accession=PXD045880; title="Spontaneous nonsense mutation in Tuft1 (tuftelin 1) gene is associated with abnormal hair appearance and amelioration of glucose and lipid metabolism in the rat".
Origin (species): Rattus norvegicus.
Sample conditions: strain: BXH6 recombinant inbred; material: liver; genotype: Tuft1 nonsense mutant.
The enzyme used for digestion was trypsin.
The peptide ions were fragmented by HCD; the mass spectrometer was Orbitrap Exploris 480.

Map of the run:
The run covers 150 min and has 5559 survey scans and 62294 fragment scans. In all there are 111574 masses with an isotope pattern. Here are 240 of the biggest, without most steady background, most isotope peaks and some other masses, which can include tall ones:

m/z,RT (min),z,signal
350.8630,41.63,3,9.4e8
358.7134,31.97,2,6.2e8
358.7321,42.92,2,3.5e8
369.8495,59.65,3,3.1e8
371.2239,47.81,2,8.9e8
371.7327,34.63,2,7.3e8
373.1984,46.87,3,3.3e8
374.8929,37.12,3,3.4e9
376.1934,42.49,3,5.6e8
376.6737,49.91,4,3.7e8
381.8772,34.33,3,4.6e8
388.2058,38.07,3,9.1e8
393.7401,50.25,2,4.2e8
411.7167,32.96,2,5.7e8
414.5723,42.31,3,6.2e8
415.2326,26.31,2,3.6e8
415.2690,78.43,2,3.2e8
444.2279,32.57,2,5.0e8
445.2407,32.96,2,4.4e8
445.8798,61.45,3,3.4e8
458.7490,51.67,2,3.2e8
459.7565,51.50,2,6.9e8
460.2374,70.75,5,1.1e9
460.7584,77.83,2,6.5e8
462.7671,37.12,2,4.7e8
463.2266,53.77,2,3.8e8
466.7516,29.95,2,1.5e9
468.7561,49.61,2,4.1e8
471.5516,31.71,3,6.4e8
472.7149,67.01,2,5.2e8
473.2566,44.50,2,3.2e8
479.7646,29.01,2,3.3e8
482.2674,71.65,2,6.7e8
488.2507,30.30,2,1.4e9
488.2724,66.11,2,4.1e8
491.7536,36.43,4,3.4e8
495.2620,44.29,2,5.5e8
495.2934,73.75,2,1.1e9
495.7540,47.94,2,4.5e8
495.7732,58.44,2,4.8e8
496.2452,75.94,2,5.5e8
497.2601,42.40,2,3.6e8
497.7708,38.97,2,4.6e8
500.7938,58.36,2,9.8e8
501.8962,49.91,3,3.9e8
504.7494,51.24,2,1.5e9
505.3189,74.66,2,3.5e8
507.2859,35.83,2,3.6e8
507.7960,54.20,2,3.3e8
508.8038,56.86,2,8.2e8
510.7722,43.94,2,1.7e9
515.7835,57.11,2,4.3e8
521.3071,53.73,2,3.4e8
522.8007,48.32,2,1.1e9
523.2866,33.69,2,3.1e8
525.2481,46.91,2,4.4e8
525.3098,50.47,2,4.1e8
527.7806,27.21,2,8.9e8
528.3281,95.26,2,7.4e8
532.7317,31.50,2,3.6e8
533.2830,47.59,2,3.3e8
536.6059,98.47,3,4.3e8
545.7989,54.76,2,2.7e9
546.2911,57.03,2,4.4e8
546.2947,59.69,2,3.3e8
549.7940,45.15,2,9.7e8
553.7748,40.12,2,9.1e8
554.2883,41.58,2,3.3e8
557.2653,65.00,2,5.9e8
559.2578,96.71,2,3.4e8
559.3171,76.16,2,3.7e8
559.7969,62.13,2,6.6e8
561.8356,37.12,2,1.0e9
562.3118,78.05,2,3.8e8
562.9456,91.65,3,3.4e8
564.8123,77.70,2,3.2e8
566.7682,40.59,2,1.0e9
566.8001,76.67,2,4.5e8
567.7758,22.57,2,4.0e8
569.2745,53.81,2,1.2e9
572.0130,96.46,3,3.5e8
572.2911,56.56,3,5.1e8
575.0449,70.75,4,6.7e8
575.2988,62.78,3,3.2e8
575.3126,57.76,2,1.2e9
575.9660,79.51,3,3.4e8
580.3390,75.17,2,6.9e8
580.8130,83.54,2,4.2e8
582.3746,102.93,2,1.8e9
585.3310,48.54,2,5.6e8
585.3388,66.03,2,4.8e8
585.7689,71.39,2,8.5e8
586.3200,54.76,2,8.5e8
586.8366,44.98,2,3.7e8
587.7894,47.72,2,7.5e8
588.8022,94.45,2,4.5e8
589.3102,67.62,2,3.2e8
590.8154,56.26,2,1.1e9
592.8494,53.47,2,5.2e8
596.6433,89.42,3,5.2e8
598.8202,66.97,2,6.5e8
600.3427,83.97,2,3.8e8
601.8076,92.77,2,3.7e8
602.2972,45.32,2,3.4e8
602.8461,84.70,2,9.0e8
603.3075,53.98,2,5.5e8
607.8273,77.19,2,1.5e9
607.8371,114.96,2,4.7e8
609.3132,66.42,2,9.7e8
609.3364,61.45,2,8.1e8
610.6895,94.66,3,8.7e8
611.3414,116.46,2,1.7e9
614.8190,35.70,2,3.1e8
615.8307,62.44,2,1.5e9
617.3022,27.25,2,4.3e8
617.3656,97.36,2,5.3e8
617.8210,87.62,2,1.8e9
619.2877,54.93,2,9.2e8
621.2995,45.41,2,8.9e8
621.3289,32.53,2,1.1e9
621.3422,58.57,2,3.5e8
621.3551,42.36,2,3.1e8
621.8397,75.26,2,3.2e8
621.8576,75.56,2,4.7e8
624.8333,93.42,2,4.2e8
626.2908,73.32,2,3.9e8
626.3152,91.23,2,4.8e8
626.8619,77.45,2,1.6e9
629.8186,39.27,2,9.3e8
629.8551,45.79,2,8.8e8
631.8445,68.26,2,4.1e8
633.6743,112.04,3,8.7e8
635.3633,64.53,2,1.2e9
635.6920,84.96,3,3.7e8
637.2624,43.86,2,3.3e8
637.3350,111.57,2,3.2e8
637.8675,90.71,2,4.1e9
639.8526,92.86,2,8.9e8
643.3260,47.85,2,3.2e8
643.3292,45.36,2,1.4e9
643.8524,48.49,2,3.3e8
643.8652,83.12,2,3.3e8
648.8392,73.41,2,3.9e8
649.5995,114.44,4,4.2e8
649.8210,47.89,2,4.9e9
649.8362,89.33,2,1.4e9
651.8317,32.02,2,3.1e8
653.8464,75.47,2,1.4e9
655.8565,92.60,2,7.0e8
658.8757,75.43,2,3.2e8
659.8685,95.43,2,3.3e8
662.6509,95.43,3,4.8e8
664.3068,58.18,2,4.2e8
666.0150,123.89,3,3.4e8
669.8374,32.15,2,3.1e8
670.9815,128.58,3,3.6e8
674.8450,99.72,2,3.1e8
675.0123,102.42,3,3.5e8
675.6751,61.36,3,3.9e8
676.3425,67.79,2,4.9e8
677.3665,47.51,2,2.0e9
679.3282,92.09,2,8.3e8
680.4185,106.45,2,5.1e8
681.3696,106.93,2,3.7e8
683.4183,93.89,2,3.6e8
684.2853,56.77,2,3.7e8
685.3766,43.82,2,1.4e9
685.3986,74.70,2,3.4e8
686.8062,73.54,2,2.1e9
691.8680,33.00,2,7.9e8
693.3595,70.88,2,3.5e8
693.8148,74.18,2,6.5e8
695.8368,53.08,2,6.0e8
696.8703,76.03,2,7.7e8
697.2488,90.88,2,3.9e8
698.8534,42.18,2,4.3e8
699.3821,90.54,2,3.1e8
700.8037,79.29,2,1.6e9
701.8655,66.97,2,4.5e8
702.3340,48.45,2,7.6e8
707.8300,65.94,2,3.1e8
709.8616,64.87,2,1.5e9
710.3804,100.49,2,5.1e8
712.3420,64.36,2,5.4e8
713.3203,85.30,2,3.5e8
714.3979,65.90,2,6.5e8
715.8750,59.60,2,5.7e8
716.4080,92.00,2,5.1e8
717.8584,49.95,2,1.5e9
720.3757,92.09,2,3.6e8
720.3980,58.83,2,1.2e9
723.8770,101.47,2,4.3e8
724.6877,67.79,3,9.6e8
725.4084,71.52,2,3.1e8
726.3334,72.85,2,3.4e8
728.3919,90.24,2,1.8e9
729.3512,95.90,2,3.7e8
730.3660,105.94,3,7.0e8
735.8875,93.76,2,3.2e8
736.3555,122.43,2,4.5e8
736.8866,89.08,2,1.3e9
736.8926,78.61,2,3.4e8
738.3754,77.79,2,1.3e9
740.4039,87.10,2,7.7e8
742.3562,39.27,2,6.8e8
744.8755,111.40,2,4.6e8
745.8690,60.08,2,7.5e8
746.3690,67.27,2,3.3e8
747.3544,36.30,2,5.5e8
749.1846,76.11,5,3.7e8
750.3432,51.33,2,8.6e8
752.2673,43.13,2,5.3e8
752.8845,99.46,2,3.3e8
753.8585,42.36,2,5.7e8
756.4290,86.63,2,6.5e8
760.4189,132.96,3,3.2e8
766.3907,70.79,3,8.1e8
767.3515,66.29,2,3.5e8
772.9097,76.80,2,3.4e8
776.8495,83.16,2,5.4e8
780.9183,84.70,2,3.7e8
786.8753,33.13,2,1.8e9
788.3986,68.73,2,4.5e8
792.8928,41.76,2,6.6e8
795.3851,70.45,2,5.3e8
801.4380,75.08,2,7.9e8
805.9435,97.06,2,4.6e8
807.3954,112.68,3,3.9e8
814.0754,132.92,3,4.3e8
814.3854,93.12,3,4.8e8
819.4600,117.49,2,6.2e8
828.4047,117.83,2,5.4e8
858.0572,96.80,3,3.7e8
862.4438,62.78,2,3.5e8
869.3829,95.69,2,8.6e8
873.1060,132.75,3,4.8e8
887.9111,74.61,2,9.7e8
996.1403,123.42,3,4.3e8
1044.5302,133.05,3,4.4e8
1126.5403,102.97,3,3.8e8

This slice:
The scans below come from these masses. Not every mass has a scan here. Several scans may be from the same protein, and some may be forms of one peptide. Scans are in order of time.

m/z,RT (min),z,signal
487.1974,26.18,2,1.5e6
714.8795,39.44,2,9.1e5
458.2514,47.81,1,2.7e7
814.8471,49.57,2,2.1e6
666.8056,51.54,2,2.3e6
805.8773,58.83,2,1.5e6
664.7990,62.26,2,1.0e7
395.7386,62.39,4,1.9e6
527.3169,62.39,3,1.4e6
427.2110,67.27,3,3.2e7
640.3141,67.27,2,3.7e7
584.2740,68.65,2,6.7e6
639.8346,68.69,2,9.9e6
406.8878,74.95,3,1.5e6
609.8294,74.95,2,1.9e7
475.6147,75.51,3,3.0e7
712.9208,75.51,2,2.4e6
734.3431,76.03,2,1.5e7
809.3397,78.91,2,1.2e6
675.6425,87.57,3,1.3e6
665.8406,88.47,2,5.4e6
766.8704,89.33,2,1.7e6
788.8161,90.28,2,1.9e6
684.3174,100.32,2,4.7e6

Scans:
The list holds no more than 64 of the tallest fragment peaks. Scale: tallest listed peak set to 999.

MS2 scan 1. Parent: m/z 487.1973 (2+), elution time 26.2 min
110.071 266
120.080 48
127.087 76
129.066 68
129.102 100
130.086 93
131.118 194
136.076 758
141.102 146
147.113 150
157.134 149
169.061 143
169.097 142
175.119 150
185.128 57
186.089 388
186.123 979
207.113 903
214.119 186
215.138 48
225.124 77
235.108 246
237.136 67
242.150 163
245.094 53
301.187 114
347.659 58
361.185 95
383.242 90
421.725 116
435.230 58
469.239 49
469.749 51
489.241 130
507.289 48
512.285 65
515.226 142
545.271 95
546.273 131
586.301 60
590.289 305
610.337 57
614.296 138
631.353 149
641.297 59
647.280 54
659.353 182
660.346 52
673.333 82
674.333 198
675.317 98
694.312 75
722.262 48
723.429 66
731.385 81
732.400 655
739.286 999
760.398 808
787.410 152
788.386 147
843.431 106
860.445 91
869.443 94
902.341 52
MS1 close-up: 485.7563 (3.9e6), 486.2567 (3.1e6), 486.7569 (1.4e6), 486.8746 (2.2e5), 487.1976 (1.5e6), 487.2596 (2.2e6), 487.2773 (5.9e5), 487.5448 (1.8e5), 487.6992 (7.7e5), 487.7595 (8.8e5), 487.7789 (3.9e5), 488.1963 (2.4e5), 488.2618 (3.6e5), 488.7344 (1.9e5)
Shortlist:
  AYC(mmts)TQGER (confidence 0.99)
Protein: GDH/6PGL endoplasmic bifunctional protein (H6pd, A6IUC4)
Fragment ions:
136.076  immonium Y
175.119  y1
207.113  a2
235.108  b2
361.185  y3
489.241  y4
590.289  y5
722.262  y6-NH3
739.286  y6
902.341  y7

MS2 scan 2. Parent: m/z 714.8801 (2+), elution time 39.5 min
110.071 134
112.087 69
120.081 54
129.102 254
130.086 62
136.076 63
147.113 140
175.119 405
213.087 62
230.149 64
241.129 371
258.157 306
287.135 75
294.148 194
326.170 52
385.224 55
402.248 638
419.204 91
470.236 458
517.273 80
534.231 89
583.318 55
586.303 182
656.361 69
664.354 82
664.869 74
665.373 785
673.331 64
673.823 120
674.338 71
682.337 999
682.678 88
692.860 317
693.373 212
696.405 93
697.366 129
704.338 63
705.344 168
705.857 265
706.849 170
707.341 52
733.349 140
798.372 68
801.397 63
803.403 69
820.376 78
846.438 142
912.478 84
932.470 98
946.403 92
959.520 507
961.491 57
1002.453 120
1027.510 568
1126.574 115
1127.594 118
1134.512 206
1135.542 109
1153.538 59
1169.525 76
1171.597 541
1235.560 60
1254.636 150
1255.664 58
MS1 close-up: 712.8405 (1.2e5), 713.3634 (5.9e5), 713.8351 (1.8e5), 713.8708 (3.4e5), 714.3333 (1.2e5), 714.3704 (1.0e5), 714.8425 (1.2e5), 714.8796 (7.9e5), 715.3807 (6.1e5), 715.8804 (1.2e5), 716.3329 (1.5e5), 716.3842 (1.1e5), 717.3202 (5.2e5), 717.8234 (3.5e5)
Shortlist:
  TRPDLISEDVQR (confidence 0.99)
Protein: Rho guanine nucleotide exchange factor 1 (Arhgef1, Q9Z1I6)
Fragment ions:
112.087  immonium R-NH3
175.119  y1
213.087  int. PD
241.129  b2-NH3
258.157  b2
326.170  int. PDL
385.224  y3-NH3
402.248  y3
470.236  b4
517.273  y4
583.318  b5
586.303  y10^2
664.354  y11^2
696.405  b6
733.349  y6
846.438  y7
912.478  b8
959.520  y8
1027.510  b9
1126.574  b10
1171.597  y10
1254.636  b11

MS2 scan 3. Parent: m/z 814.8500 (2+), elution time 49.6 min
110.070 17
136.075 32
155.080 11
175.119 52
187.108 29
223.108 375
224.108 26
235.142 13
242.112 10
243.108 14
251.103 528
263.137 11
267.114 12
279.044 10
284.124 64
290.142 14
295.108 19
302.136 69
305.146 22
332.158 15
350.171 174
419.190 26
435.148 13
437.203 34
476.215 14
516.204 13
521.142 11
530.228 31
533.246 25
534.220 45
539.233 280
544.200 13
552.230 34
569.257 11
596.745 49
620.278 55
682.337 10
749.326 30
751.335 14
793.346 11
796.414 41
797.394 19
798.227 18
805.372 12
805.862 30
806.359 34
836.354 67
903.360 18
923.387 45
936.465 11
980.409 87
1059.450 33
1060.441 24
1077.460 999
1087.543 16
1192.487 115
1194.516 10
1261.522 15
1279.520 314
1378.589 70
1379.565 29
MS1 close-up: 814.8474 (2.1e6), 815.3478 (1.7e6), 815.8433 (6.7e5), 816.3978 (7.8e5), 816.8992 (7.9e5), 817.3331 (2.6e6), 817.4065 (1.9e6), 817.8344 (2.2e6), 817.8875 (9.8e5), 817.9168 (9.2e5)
Shortlist:
  SYVSDPGSSESGWDR (confidence 0.99)
Protein: Complex I assembly factor TIMMDC1, mitochondrial (Timmdc1, Q6AY94)
Fragment ions:
136.075  immonium Y
155.080  int. PG
175.119  y1
187.108  int. VS
223.108  a2
235.142  int. YV-CO
242.112  int. PGS
251.103  b2
263.137  int. YV
284.124  int. VSD-H2O
290.142  y2
302.136  int. VSD
332.158  b3-H2O
350.171  b3
419.190  b4-H2O
437.203  b4
530.228  y10-H2O^2
533.246  y4
534.220  b5-H2O
539.233  y10^2
552.230  b5
596.745  y11^2
620.278  y5
749.326  y6
836.354  y7
923.387  y8
980.409  y9
1059.450  y10-H2O
1060.441  y10-NH3
1077.460  y10
1192.487  y11
1279.520  y12
1378.589  y13

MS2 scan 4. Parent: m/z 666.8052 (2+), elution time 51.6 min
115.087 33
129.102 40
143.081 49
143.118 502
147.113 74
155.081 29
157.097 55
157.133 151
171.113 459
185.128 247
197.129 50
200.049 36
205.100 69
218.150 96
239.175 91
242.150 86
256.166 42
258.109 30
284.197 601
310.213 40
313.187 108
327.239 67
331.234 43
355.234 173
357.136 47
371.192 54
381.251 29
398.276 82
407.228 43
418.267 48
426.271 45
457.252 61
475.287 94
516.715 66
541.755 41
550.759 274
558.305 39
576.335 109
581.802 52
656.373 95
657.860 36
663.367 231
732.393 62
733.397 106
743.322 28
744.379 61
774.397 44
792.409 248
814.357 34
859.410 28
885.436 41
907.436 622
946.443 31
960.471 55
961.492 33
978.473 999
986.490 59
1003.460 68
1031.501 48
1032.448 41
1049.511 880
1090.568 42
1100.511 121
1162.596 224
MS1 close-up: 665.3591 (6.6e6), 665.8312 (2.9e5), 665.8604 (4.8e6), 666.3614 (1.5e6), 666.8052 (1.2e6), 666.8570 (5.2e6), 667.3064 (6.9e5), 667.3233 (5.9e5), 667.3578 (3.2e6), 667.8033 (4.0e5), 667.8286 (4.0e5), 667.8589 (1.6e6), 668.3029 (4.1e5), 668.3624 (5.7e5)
Shortlist:
  TMPGSDWTPNAR (confidence 0.90)
Protein: Methionine--tRNA ligase, cytoplasmic (Mars1, D3Z941)
Fragment ions:
205.100  a2
457.252  y4
541.755  y10-H2O^2
550.759  y10^2
558.305  y5
744.379  y6
859.410  y7
946.443  y8
1003.460  y9
1100.511  y10
Probably co-isolated: AAVEQVPVEPYK, 2+, precursor 665.36. Ions: b2 143.081, y1 147.113, b3 242.150, b4 371.192, y3 407.228, y6 732.393

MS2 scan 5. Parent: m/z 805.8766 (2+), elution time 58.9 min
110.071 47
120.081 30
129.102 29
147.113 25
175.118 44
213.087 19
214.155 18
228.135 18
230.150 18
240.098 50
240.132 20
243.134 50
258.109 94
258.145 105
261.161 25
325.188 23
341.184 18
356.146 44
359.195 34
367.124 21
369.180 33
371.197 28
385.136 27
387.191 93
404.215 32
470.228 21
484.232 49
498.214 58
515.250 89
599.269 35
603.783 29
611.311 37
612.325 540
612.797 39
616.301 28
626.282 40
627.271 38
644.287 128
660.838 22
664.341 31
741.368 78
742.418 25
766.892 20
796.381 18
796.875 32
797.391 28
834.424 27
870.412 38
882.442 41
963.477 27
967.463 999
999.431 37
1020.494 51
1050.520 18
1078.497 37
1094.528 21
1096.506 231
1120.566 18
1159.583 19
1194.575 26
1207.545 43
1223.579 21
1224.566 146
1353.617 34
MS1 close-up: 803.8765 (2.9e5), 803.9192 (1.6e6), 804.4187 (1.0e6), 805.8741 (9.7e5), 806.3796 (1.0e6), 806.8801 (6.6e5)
Shortlist:
  SGLEQEPEEPPGWR (confidence 0.99)
Protein: Rho guanine nucleotide exchange factor 1 (Arhgef1, Q9Z1I6)
Fragment ions:
175.118  y1
230.150  a3
240.098  int. EQ-H2O
240.132  b3-H2O
243.134  int. LE
258.109  int. EQ
258.145  b3
356.146  int. EPE
359.195  a4
369.180  b4-H2O
387.191  b4
484.232  y8^2
498.214  b5-NH3
515.250  b5
603.783  y10-H2O^2
612.325  y5
612.797  y10^2
626.282  b6-H2O
627.271  b6-NH3
644.287  b6
741.368  y6
796.875  precursor-H2O^2
870.412  y7
967.463  y8
999.431  b9
1078.497  y9-H2O
1096.506  y9
1207.545  y10-NH3
1224.566  y10
1353.617  y11

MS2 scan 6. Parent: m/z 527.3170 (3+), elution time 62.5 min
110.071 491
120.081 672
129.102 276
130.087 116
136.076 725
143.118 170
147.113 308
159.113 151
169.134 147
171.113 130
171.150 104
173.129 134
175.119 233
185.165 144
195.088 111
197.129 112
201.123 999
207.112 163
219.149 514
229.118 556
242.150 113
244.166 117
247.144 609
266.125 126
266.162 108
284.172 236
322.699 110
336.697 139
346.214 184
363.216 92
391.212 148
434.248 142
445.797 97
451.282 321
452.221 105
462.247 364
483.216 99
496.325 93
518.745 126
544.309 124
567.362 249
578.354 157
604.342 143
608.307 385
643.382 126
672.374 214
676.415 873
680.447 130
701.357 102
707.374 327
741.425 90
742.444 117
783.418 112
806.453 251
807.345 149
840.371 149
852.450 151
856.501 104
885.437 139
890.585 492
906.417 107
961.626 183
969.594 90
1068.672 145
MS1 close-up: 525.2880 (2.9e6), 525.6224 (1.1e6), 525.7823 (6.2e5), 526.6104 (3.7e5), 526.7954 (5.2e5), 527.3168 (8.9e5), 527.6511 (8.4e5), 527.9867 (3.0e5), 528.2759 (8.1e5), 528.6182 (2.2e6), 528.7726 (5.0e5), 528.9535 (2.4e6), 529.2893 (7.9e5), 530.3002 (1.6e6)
Shortlist:
  VEPVGHAPLLALVHK (confidence 0.99)
Protein: E3 ubiquitin-protein ligase TRIP12 (Trip12, F1LP64)
Fragment ions:
110.071  immonium H
129.102  y1-H2O
130.087  y1-NH3
147.113  y1
201.123  a2
229.118  b2
266.125  int. GHA
266.162  y2-H2O
284.172  y2
391.212  int. PVGH
445.797  y8^2
451.282  y13^3
462.247  int. PVGHA
496.325  y4
567.362  y5
578.354  y11^2
676.415  y13^2
680.447  y6
890.585  y8
961.626  y9

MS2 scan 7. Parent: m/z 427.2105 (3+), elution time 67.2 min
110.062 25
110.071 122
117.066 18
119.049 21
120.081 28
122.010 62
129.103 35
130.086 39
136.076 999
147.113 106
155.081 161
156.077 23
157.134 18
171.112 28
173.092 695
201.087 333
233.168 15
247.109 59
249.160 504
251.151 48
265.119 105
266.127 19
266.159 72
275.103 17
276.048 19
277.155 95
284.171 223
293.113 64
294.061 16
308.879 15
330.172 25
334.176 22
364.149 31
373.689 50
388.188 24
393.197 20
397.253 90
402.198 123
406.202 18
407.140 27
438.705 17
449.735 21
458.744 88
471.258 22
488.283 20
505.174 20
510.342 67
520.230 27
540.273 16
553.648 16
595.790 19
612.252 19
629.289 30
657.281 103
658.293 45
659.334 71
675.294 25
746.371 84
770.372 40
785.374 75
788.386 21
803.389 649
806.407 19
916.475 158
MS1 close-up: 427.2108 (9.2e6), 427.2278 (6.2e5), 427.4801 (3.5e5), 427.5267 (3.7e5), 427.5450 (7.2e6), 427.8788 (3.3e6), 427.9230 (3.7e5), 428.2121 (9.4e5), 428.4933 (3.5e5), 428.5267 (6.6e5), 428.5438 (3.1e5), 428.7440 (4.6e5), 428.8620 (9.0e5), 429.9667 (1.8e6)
Shortlist:
  AEYLGSC(mmts)LLHK (confidence 0.99)
Protein: Long-chain-fatty-acid--CoA ligase 5 (Acsl5, O88813)
Fragment ions:
110.071  immonium H
129.103  y1-H2O
130.086  y1-NH3
136.076  immonium Y
147.113  y1
171.112  int. LG
173.092  a2
201.087  b2
249.160  int. YL-CO
251.151  int. LH
265.119  int. EY-CO
266.159  y2-H2O
275.103  int. EY-H2O
277.155  int. YL
284.171  y2
293.113  int. EY
330.172  y5^2
334.176  int. YLG
364.149  b3
373.689  y6^2
393.197  y7-H2O^2
397.253  y3
402.198  y7^2
407.140  int. LGSC(mmts)
449.735  y8-H2O^2
458.744  y8^2
510.342  y4
540.273  y9^2
595.790  y10-H2O^2
659.334  y5
746.371  y6
785.374  y7-H2O
803.389  y7
916.475  y8

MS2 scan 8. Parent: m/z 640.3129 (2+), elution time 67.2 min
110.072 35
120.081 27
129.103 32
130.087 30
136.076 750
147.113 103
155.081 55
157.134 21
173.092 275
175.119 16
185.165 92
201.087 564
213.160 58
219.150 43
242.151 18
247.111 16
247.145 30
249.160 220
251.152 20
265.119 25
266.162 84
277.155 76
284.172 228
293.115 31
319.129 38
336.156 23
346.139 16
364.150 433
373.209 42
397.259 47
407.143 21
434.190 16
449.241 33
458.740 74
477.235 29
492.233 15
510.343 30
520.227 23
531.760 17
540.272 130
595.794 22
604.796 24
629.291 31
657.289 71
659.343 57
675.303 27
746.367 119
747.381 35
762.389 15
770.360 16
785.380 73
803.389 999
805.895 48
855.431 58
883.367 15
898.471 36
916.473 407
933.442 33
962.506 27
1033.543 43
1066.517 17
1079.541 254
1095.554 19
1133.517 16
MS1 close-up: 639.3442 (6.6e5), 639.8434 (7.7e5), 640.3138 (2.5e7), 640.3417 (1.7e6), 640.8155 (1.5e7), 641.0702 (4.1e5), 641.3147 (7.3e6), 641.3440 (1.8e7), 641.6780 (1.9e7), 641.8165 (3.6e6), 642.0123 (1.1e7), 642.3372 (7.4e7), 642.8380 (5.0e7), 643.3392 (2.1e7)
Same neutral mass as scan 7, in a different charge state and at about the same time. Shared peaks include scan 7's y3, y4, y5, y6, y7, y8, y8^2 and y9^2.
Shortlist:
  AEYLGSC(mmts)LLHK (confidence 0.99)
Protein: Long-chain-fatty-acid--CoA ligase 5 (Acsl5, O88813)
Fragment ions:
110.072  immonium H
129.103  y1-H2O
130.087  y1-NH3
136.076  immonium Y
147.113  y1
173.092  a2
201.087  b2
249.160  int. YL-CO
251.152  int. LH
265.119  int. EY-CO
266.162  y2-H2O
277.155  int. YL
284.172  y2
293.115  int. EY
336.156  a3
346.139  b3-H2O
364.150  b3
397.259  y3
407.143  int. LGSC(mmts)
449.241  a4
458.740  y8^2
477.235  b4
510.343  y4
531.760  y9-NH3^2
540.272  y9^2
595.794  y10-H2O^2
604.796  y10^2
659.343  y5
746.367  y6
785.380  y7-H2O
803.389  y7
883.367  b8
898.471  y8-H2O
916.473  y8
1079.541  y9
1133.517  b10

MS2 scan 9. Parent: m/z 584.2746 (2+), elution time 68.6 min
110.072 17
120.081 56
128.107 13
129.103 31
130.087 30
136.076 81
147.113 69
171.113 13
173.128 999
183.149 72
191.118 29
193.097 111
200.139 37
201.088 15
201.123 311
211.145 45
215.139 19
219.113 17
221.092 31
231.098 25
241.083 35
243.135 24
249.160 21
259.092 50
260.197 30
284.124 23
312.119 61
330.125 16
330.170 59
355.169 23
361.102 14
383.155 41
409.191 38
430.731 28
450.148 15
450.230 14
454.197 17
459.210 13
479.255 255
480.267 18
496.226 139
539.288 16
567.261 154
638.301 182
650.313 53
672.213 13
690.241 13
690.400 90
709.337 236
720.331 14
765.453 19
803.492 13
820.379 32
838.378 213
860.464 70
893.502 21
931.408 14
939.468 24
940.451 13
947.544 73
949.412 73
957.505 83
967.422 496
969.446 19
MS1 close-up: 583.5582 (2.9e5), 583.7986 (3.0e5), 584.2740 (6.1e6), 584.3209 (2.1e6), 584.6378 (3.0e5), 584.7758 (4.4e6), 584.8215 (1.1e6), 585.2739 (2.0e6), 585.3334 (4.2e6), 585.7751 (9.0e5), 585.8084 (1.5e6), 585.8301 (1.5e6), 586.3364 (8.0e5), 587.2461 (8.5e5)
Shortlist:
  SIEEAAASC(mmts)IK (confidence 0.99)
Protein: Acetyl-coenzyme A thioesterase (Acot12, Q99NB7)
Fragment ions:
129.103  y1-H2O
130.087  y1-NH3
147.113  y1
173.128  a2
201.088  int. EA
201.123  b2
215.139  int. IE-CO
231.098  int. EE-CO
241.083  int. EE-H2O
243.135  int. IE
259.092  int. EE
260.197  y2
330.170  b3
355.169  y7^2
409.191  y3
459.210  b4
496.226  y4
567.261  y5
638.301  y6
709.337  y7
820.379  y8-H2O
838.378  y8
949.412  y9-H2O
967.422  y9

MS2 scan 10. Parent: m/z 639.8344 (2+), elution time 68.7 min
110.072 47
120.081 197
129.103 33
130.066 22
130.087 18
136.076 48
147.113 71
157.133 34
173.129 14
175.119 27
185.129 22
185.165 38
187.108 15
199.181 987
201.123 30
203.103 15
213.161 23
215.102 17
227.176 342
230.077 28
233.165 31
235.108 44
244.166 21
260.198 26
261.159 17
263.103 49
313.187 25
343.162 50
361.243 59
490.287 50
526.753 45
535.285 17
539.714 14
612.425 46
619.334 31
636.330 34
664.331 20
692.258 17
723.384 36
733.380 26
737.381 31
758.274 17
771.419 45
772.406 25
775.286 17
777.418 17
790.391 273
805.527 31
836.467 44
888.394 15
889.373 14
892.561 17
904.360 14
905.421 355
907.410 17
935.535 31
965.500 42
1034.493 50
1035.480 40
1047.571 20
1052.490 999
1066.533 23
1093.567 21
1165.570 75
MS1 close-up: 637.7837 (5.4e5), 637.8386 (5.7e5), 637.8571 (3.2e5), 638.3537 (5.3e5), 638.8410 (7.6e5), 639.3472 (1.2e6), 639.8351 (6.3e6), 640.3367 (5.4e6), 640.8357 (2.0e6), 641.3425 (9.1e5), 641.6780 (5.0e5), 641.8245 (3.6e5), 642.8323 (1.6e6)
Shortlist:
  LIFDGNEETLK (confidence 0.99)
Protein: Carnitine O-palmitoyltransferase 2, mitochondrial (Cpt2, P18886)
Fragment ions:
120.081  immonium F
129.103  y1-H2O
130.087  y1-NH3
147.113  y1
199.181  a2
227.176  b2
233.165  int. IF-CO
235.108  int. FD-CO
260.198  y2
261.159  int. IF
263.103  int. FD
361.243  y3
490.287  y4
526.753  y9^2
619.334  y5
733.380  y6
790.391  y7
888.394  y8-NH3
905.421  y8
1034.493  y9-H2O
1035.480  y9-NH3
1052.490  y9
1165.570  y10

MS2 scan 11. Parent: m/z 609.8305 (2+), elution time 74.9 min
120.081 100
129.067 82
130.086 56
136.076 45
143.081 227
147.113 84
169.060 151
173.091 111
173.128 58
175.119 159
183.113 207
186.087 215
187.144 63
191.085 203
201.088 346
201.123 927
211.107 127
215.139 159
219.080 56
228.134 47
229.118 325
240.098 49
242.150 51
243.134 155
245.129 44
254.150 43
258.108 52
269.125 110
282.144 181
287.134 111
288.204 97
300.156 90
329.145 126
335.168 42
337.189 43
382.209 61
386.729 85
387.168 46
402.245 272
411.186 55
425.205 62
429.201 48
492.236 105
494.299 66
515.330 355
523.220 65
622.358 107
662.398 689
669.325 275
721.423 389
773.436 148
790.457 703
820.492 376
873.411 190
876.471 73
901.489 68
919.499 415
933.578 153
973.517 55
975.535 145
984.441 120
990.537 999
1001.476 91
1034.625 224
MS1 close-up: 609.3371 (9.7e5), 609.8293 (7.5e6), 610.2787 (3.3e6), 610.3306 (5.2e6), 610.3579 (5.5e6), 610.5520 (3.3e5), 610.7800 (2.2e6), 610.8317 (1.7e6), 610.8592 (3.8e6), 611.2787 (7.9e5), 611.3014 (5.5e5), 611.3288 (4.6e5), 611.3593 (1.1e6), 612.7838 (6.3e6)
Shortlist:
  EVAEQFLNIR (confidence 0.99)
Protein: Cytochrome b-c1 complex subunit 2, mitochondrial (Uqcrc2, P32551)
Fragment ions:
120.081  immonium F
173.091  int. AE-CO
175.119  y1
201.088  int. AE
201.123  a2
211.107  b2-H2O
228.134  int. LN
229.118  b2
240.098  int. EQ-H2O
258.108  int. EQ
282.144  b3-H2O
288.204  y2
300.156  b3
329.145  int. AEQ
402.245  y3
411.186  b4-H2O
429.201  b4
515.330  y4
662.398  y5
773.436  y6-NH3
790.457  y6
901.489  y7-H2O
919.499  y7
973.517  y8-NH3
990.537  y8
Probably co-isolated: GQTLVVQFTVK, 2+, precursor 610.36. Ions: y1 147.113, b2 186.087, b3 287.134, y4 494.299, y5 622.358, y6 721.423, y7 820.492, y8 933.578, y9 1034.625

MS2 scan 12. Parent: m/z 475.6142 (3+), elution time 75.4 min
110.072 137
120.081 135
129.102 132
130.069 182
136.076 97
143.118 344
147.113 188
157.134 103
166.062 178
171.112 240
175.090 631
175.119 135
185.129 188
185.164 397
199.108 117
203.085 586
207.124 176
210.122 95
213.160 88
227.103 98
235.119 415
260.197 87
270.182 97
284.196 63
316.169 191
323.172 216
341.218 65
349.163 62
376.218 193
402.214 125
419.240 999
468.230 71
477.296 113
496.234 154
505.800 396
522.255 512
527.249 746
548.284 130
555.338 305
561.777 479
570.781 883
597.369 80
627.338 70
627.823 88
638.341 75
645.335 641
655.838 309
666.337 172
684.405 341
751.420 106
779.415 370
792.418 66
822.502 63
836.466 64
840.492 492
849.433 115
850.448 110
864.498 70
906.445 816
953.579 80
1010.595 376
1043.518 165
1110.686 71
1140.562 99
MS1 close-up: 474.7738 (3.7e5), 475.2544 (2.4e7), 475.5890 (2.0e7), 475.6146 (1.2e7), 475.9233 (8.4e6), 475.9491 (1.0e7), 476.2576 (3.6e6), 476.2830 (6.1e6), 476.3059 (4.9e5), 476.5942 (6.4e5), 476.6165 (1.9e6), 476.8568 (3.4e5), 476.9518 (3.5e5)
Shortlist:
  MALVGLGVSHSILK (confidence 0.99)
Protein: Cytochrome b-c1 complex subunit 2, mitochondrial (Uqcrc2, P32551)
Fragment ions:
110.072  immonium H
129.102  y1-H2O
147.113  y1
175.090  a2
203.085  b2
260.197  y2
270.182  int. LVG
284.196  int. ALV
316.169  b3
341.218  int. ALVG
477.296  y9^2
505.800  y10^2
555.338  y11^2
597.369  y5
684.405  y6
840.492  y8
953.579  y9
1010.595  y10

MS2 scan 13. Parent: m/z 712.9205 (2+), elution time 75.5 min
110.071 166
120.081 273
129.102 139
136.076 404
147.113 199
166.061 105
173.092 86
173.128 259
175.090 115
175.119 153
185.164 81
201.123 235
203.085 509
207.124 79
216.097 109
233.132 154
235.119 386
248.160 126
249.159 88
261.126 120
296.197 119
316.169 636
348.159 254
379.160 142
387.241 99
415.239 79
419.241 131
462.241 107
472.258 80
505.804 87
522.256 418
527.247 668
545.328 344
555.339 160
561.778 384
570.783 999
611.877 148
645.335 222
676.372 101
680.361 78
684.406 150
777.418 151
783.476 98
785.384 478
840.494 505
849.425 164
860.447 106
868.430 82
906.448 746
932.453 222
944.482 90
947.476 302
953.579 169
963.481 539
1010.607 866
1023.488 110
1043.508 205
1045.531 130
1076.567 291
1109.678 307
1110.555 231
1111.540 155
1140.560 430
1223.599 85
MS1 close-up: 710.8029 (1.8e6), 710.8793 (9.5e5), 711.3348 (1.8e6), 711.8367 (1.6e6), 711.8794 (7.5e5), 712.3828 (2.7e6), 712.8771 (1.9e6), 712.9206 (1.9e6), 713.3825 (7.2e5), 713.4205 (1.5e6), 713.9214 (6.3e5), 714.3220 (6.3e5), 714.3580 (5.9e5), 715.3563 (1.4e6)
The same neutral mass as scan 12, in a different charge state and at about the same time. Shared peaks include scan 12's b3, y1, y6, y8, y9, y10, y10^2 and y11^2.
Shortlist:
  MALVGLGVSHSILK (confidence 0.99)
Protein: Cytochrome b-c1 complex subunit 2, mitochondrial (Uqcrc2, P32551)
Fragment ions:
110.071  immonium H
129.102  y1-H2O
147.113  y1
175.090  a2
203.085  b2
316.169  b3
387.241  a4
415.239  b4
472.258  b5
505.804  y10^2
555.339  y11^2
611.877  y12^2
684.406  y6
783.476  y7
840.494  y8
953.579  y9
1010.607  y10
1109.678  y11

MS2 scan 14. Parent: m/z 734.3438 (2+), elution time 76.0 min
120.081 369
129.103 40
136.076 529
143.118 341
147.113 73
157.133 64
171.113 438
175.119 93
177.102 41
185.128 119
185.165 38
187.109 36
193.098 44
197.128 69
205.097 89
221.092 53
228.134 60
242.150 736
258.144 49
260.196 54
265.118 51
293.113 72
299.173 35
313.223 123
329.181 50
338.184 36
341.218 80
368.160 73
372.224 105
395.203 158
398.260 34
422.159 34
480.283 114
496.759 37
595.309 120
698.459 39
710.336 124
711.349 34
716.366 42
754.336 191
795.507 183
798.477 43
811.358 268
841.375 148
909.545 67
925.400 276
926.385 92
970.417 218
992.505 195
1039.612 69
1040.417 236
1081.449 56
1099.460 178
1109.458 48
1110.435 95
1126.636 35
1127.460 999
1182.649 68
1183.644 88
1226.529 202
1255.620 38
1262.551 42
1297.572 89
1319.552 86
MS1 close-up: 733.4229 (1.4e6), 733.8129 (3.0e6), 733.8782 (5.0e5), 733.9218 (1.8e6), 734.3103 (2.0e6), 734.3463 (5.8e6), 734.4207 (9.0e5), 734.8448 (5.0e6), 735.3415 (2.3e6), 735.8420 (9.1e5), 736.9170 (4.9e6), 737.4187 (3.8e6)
Shortlist:
  GLAVSDNGPC(mmts)LGYR (confidence 0.99)
Protein: Long-chain-fatty-acid--CoA ligase 5 (Acsl5, O88813)
Fragment ions:
136.076  immonium Y
143.118  a2
157.133  int. LA-CO
171.113  b2
175.119  y1
185.128  int. LA
187.109  int. VS
193.098  int. GY-CO
221.092  int. GY
242.150  b3
258.144  int. AVS
313.223  a4
338.184  y2
341.218  b4
395.203  y3
754.336  y6
811.358  y7
925.400  y8
1109.458  y10-H2O
1110.435  y10-NH3
1127.460  y10
1226.529  y11
1297.572  y12

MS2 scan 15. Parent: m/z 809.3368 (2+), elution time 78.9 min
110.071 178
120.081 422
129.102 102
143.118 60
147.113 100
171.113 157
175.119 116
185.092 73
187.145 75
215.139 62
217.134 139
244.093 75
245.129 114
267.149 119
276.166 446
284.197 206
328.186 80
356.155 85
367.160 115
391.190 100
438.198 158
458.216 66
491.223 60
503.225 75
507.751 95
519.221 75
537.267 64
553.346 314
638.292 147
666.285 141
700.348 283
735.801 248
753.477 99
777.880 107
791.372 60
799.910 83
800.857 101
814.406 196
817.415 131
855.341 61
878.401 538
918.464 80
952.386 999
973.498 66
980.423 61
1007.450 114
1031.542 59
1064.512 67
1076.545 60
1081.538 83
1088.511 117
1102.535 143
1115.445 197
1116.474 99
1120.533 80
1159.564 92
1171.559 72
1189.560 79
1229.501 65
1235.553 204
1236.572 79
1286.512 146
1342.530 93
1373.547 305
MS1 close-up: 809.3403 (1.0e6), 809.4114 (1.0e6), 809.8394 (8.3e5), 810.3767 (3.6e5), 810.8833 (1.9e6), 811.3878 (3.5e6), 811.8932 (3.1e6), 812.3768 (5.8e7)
Shortlist:
  FPSGNYPSC(mmts)LDDTR (confidence 0.99)
Protein: Glutathione S-transferase LANCL1 (Lancl1, Q9QX69)
Fragment ions:
120.081  immonium F
175.119  y1
217.134  a2
245.129  b2
276.166  y2
356.155  int. PSGN
391.190  y3
503.225  b5
519.221  int. PSGNY
638.292  a6
666.285  b6
735.801  y13^2
855.341  y7
952.386  y8
1115.445  y9
1229.501  y10
1286.512  y11
1373.547  y12

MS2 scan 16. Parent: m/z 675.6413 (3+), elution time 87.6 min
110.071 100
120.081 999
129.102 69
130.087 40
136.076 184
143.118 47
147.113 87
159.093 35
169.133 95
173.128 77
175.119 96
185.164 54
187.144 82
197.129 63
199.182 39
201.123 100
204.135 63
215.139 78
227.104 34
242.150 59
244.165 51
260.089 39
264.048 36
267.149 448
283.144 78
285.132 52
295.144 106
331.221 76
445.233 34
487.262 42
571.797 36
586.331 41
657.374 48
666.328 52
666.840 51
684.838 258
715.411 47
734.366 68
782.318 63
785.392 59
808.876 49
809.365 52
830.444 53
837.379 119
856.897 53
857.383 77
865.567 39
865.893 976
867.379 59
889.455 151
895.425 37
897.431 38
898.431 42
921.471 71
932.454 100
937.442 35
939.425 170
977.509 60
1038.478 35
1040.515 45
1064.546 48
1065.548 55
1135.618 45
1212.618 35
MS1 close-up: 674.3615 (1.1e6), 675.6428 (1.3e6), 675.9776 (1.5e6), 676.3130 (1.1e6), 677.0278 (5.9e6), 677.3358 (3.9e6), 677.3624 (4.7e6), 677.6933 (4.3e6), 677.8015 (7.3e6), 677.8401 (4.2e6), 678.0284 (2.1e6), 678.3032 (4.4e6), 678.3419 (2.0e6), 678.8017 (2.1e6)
Shortlist:
  FFGGC(mmts)VPEMVLTHDDRR (confidence 0.99)
Protein: Methionine--tRNA ligase, cytoplasmic (Mars1, D3Z941)
Fragment ions:
110.071  immonium H
120.081  immonium F
169.133  int. VP-CO
175.119  y1
187.144  int. LT-CO
197.129  int. VP
215.139  int. LT
227.104  int. PE
264.048  int. GGC(mmts)
267.149  a2
295.144  b2
331.221  y2
571.797  y9^2
684.838  y11^2
734.366  y12^2
808.876  y13^2
837.379  y14^2
856.897  y15-H2O^2
857.383  y15-NH3^2
865.893  y15^2
939.425  y16^2

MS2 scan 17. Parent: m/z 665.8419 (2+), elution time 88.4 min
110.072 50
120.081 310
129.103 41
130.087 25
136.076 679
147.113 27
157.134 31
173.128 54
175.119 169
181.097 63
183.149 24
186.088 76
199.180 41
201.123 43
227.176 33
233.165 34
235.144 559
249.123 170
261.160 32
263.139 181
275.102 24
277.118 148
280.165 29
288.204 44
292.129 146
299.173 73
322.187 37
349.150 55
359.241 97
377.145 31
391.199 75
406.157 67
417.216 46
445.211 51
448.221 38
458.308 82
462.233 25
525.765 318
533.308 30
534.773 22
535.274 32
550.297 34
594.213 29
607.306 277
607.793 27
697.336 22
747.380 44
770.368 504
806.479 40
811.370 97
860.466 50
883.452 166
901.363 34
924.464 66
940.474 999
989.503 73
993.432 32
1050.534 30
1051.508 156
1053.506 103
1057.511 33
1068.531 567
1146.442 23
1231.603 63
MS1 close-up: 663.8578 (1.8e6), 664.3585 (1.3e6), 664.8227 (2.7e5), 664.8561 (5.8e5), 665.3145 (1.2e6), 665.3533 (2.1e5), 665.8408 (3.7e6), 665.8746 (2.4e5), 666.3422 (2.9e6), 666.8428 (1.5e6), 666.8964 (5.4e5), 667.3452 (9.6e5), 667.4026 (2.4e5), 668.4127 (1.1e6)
Shortlist:
  VYQGLYC(mmts)VAIR (confidence 0.99)
Protein: 26S proteasome non-ATPase regulatory subunit 6 (Psmd6, Q6PCT9)
Fragment ions:
136.076  immonium Y
175.119  y1
186.088  int. QG
235.144  a2
263.139  b2
288.204  y2
292.129  int. YQ
299.173  int. QGL
349.150  int. YQG
359.241  y3
391.199  b3
448.221  b4
458.308  y4
462.233  y8-NH3^2
534.773  y9^2
607.306  y5
607.793  y10-NH3^2
770.368  y6
883.452  y7
940.474  y8
1051.508  y9-NH3
1068.531  y9
1231.603  y10
Probably co-isolated: FEELNM(ox)DLFR, 2+, precursor 665.31. Ions: b2 277.118, y2 322.187, y4 550.297, y5 697.336, y7 924.464, y8 1053.506

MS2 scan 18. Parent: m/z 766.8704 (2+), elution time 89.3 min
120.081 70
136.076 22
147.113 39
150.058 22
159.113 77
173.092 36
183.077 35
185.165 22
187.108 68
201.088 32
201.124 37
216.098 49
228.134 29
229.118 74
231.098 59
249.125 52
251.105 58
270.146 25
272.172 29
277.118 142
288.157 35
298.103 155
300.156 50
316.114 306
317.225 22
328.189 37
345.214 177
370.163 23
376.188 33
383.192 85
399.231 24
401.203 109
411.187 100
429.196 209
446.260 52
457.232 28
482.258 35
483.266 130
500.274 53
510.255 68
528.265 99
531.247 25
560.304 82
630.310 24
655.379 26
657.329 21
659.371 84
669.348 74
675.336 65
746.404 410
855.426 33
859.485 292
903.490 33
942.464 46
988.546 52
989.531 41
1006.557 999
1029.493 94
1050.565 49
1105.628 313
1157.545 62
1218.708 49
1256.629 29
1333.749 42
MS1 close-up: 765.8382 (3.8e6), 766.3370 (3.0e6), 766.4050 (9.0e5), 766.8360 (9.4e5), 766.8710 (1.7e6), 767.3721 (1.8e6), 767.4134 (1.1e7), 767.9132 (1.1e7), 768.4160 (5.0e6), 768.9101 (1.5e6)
Shortlist:
  FEVQSSWWPNPR (confidence 0.90)
Protein: 2'-5'-oligoadenylate synthase 1A (Oas1a, Q05961)
Fragment ions:
120.081  immonium F
249.125  a2
272.172  y2
277.118  b2
376.188  b3
483.266  y4
669.348  y5
855.426  y6
942.464  y7
1029.493  y8
1157.545  y9
1256.629  y10
Probably co-isolated: EADLVFISVNTPTK, 2+, precursor 767.41. Ions: y1 147.113, b2 201.088, b3 316.114, y3 345.214, b4 429.196, y4 446.260, b5 528.265, y5 560.304, y6 659.371, b6 675.336, y7 746.404, y8 859.485, y9 1006.557, y10 1105.628, y11 1218.708

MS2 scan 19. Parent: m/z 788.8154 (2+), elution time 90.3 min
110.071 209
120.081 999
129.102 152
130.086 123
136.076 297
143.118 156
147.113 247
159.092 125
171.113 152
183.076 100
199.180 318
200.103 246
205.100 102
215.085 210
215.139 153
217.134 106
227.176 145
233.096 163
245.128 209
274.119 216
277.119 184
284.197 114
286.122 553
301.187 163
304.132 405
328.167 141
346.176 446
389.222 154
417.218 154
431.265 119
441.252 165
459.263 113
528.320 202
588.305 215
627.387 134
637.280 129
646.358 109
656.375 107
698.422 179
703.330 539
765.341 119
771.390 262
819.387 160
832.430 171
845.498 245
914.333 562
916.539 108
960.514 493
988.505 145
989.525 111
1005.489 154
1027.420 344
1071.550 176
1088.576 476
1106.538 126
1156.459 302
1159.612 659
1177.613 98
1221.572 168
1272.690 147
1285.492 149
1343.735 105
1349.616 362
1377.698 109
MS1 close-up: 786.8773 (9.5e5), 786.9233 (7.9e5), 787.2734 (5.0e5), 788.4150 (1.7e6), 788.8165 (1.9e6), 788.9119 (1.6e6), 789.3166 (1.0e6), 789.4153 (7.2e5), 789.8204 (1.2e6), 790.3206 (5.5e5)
Shortlist:
  GSFEELC(mmts)QNQC(mmts)VK (confidence 0.99)
Protein: Long-chain-fatty-acid--CoA ligase 5 (Acsl5, O88813)
Fragment ions:
120.081  immonium F
129.102  y1-H2O
130.086  y1-NH3
147.113  y1
274.119  b3-H2O
637.280  y5
765.341  y6
914.333  y7
1027.420  y8
1156.459  y9
1285.492  y10

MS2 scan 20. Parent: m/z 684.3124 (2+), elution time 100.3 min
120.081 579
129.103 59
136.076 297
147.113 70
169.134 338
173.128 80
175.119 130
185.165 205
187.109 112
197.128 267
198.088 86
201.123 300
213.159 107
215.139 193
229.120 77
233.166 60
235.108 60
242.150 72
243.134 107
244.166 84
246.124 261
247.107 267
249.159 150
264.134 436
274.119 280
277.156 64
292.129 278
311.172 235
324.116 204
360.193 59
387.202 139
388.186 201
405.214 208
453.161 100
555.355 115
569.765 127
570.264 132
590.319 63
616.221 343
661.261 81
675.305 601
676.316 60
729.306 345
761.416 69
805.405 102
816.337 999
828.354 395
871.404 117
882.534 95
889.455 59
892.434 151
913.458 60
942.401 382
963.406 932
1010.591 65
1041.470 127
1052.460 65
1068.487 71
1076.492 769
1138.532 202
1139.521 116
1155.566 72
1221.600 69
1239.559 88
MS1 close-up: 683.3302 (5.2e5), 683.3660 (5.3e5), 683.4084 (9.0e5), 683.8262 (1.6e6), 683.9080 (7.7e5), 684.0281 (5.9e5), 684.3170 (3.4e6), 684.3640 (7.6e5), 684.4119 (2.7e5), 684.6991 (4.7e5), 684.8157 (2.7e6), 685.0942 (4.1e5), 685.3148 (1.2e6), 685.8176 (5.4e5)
Shortlist:
  QYLFSLYEC(mmts)R (confidence 0.99)
Protein: 26S proteasome non-ATPase regulatory subunit 6 (Psmd6, Q6PCT9)
Fragment ions:
120.081  immonium F
136.076  immonium Y
173.128  int. SL-CO
175.119  y1
201.123  int. SL
235.108  int. FS
249.159  int. YL-CO
264.134  a2
274.119  b2-H2O
277.156  int. YL
292.129  b2
324.116  y2
387.202  b3-H2O
388.186  b3-NH3
405.214  b3
453.161  y3
616.221  y4
675.305  precursor-H2O^2
729.306  y5
816.337  y6
963.406  y7
1076.492  y8
1239.559  y9

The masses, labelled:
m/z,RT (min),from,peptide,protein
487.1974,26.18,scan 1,AYC(mmts)TQGER,H6pd
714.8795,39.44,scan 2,TRPDLISEDVQR,Arhgef1
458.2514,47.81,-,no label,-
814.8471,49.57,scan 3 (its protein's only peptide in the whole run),SYVSDPGSSESGWDR,Timmdc1 (rests on one peptide)
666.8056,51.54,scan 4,TMPGSDWTPNAR,Mars1
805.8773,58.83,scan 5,SGLEQEPEEPPGWR,Arhgef1
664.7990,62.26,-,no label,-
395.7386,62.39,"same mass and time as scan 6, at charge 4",VEPVGHAPLLALVHK,Trip12
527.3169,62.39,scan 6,VEPVGHAPLLALVHK,Trip12
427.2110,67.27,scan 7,AEYLGSC(mmts)LLHK,Acsl5
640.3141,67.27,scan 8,AEYLGSC(mmts)LLHK,Acsl5
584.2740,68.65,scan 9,SIEEAAASC(mmts)IK,Acot12
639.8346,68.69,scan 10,LIFDGNEETLK,Cpt2
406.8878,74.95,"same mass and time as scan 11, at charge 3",EVAEQFLNIR,Uqcrc2
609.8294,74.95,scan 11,EVAEQFLNIR,Uqcrc2
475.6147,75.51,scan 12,MALVGLGVSHSILK,Uqcrc2
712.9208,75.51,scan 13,MALVGLGVSHSILK,Uqcrc2
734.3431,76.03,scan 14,GLAVSDNGPC(mmts)LGYR,Acsl5
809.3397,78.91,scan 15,FPSGNYPSC(mmts)LDDTR,Lancl1
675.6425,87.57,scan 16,FFGGC(mmts)VPEMVLTHDDRR,Mars1
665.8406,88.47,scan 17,VYQGLYC(mmts)VAIR,Psmd6
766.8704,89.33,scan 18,FEVQSSWWPNPR,Oas1a
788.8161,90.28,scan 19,GSFEELC(mmts)QNQC(mmts)VK,Acsl5
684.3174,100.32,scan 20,QYLFSLYEC(mmts)R,Psmd6

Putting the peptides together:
- Scans 2 and 5: 2 peptides of Rho guanine nucleotide exchange factor 1 (Arhgef1, Q9Z1I6). These scans cover residues 123-134 and 384-397 of its 919 residues.
- Scans 4 and 16: 2 peptides of Methionine--tRNA ligase, cytoplasmic (Mars1, D3Z941). These scans cover residues 470-481 and 666-682 of its 979 residues.
- Scans 7, 8, 14 and 19: 3 peptides of Long-chain-fatty-acid--CoA ligase 5 (Acsl5, O88813). These scans cover residues 84-97, 115-125 and 604-616 of its 683 residues.
- Scans 11, 12 and 13: 2 peptides of Cytochrome b-c1 complex subunit 2, mitochondrial (Uqcrc2, P32551). These scans cover residues 217-240 of its 452 residues.
- Scans 17 and 20: 2 peptides of 26S proteasome non-ATPase regulatory subunit 6 (Psmd6, Q6PCT9). These scans cover residues 182-192 and 258-267 of its 389 residues.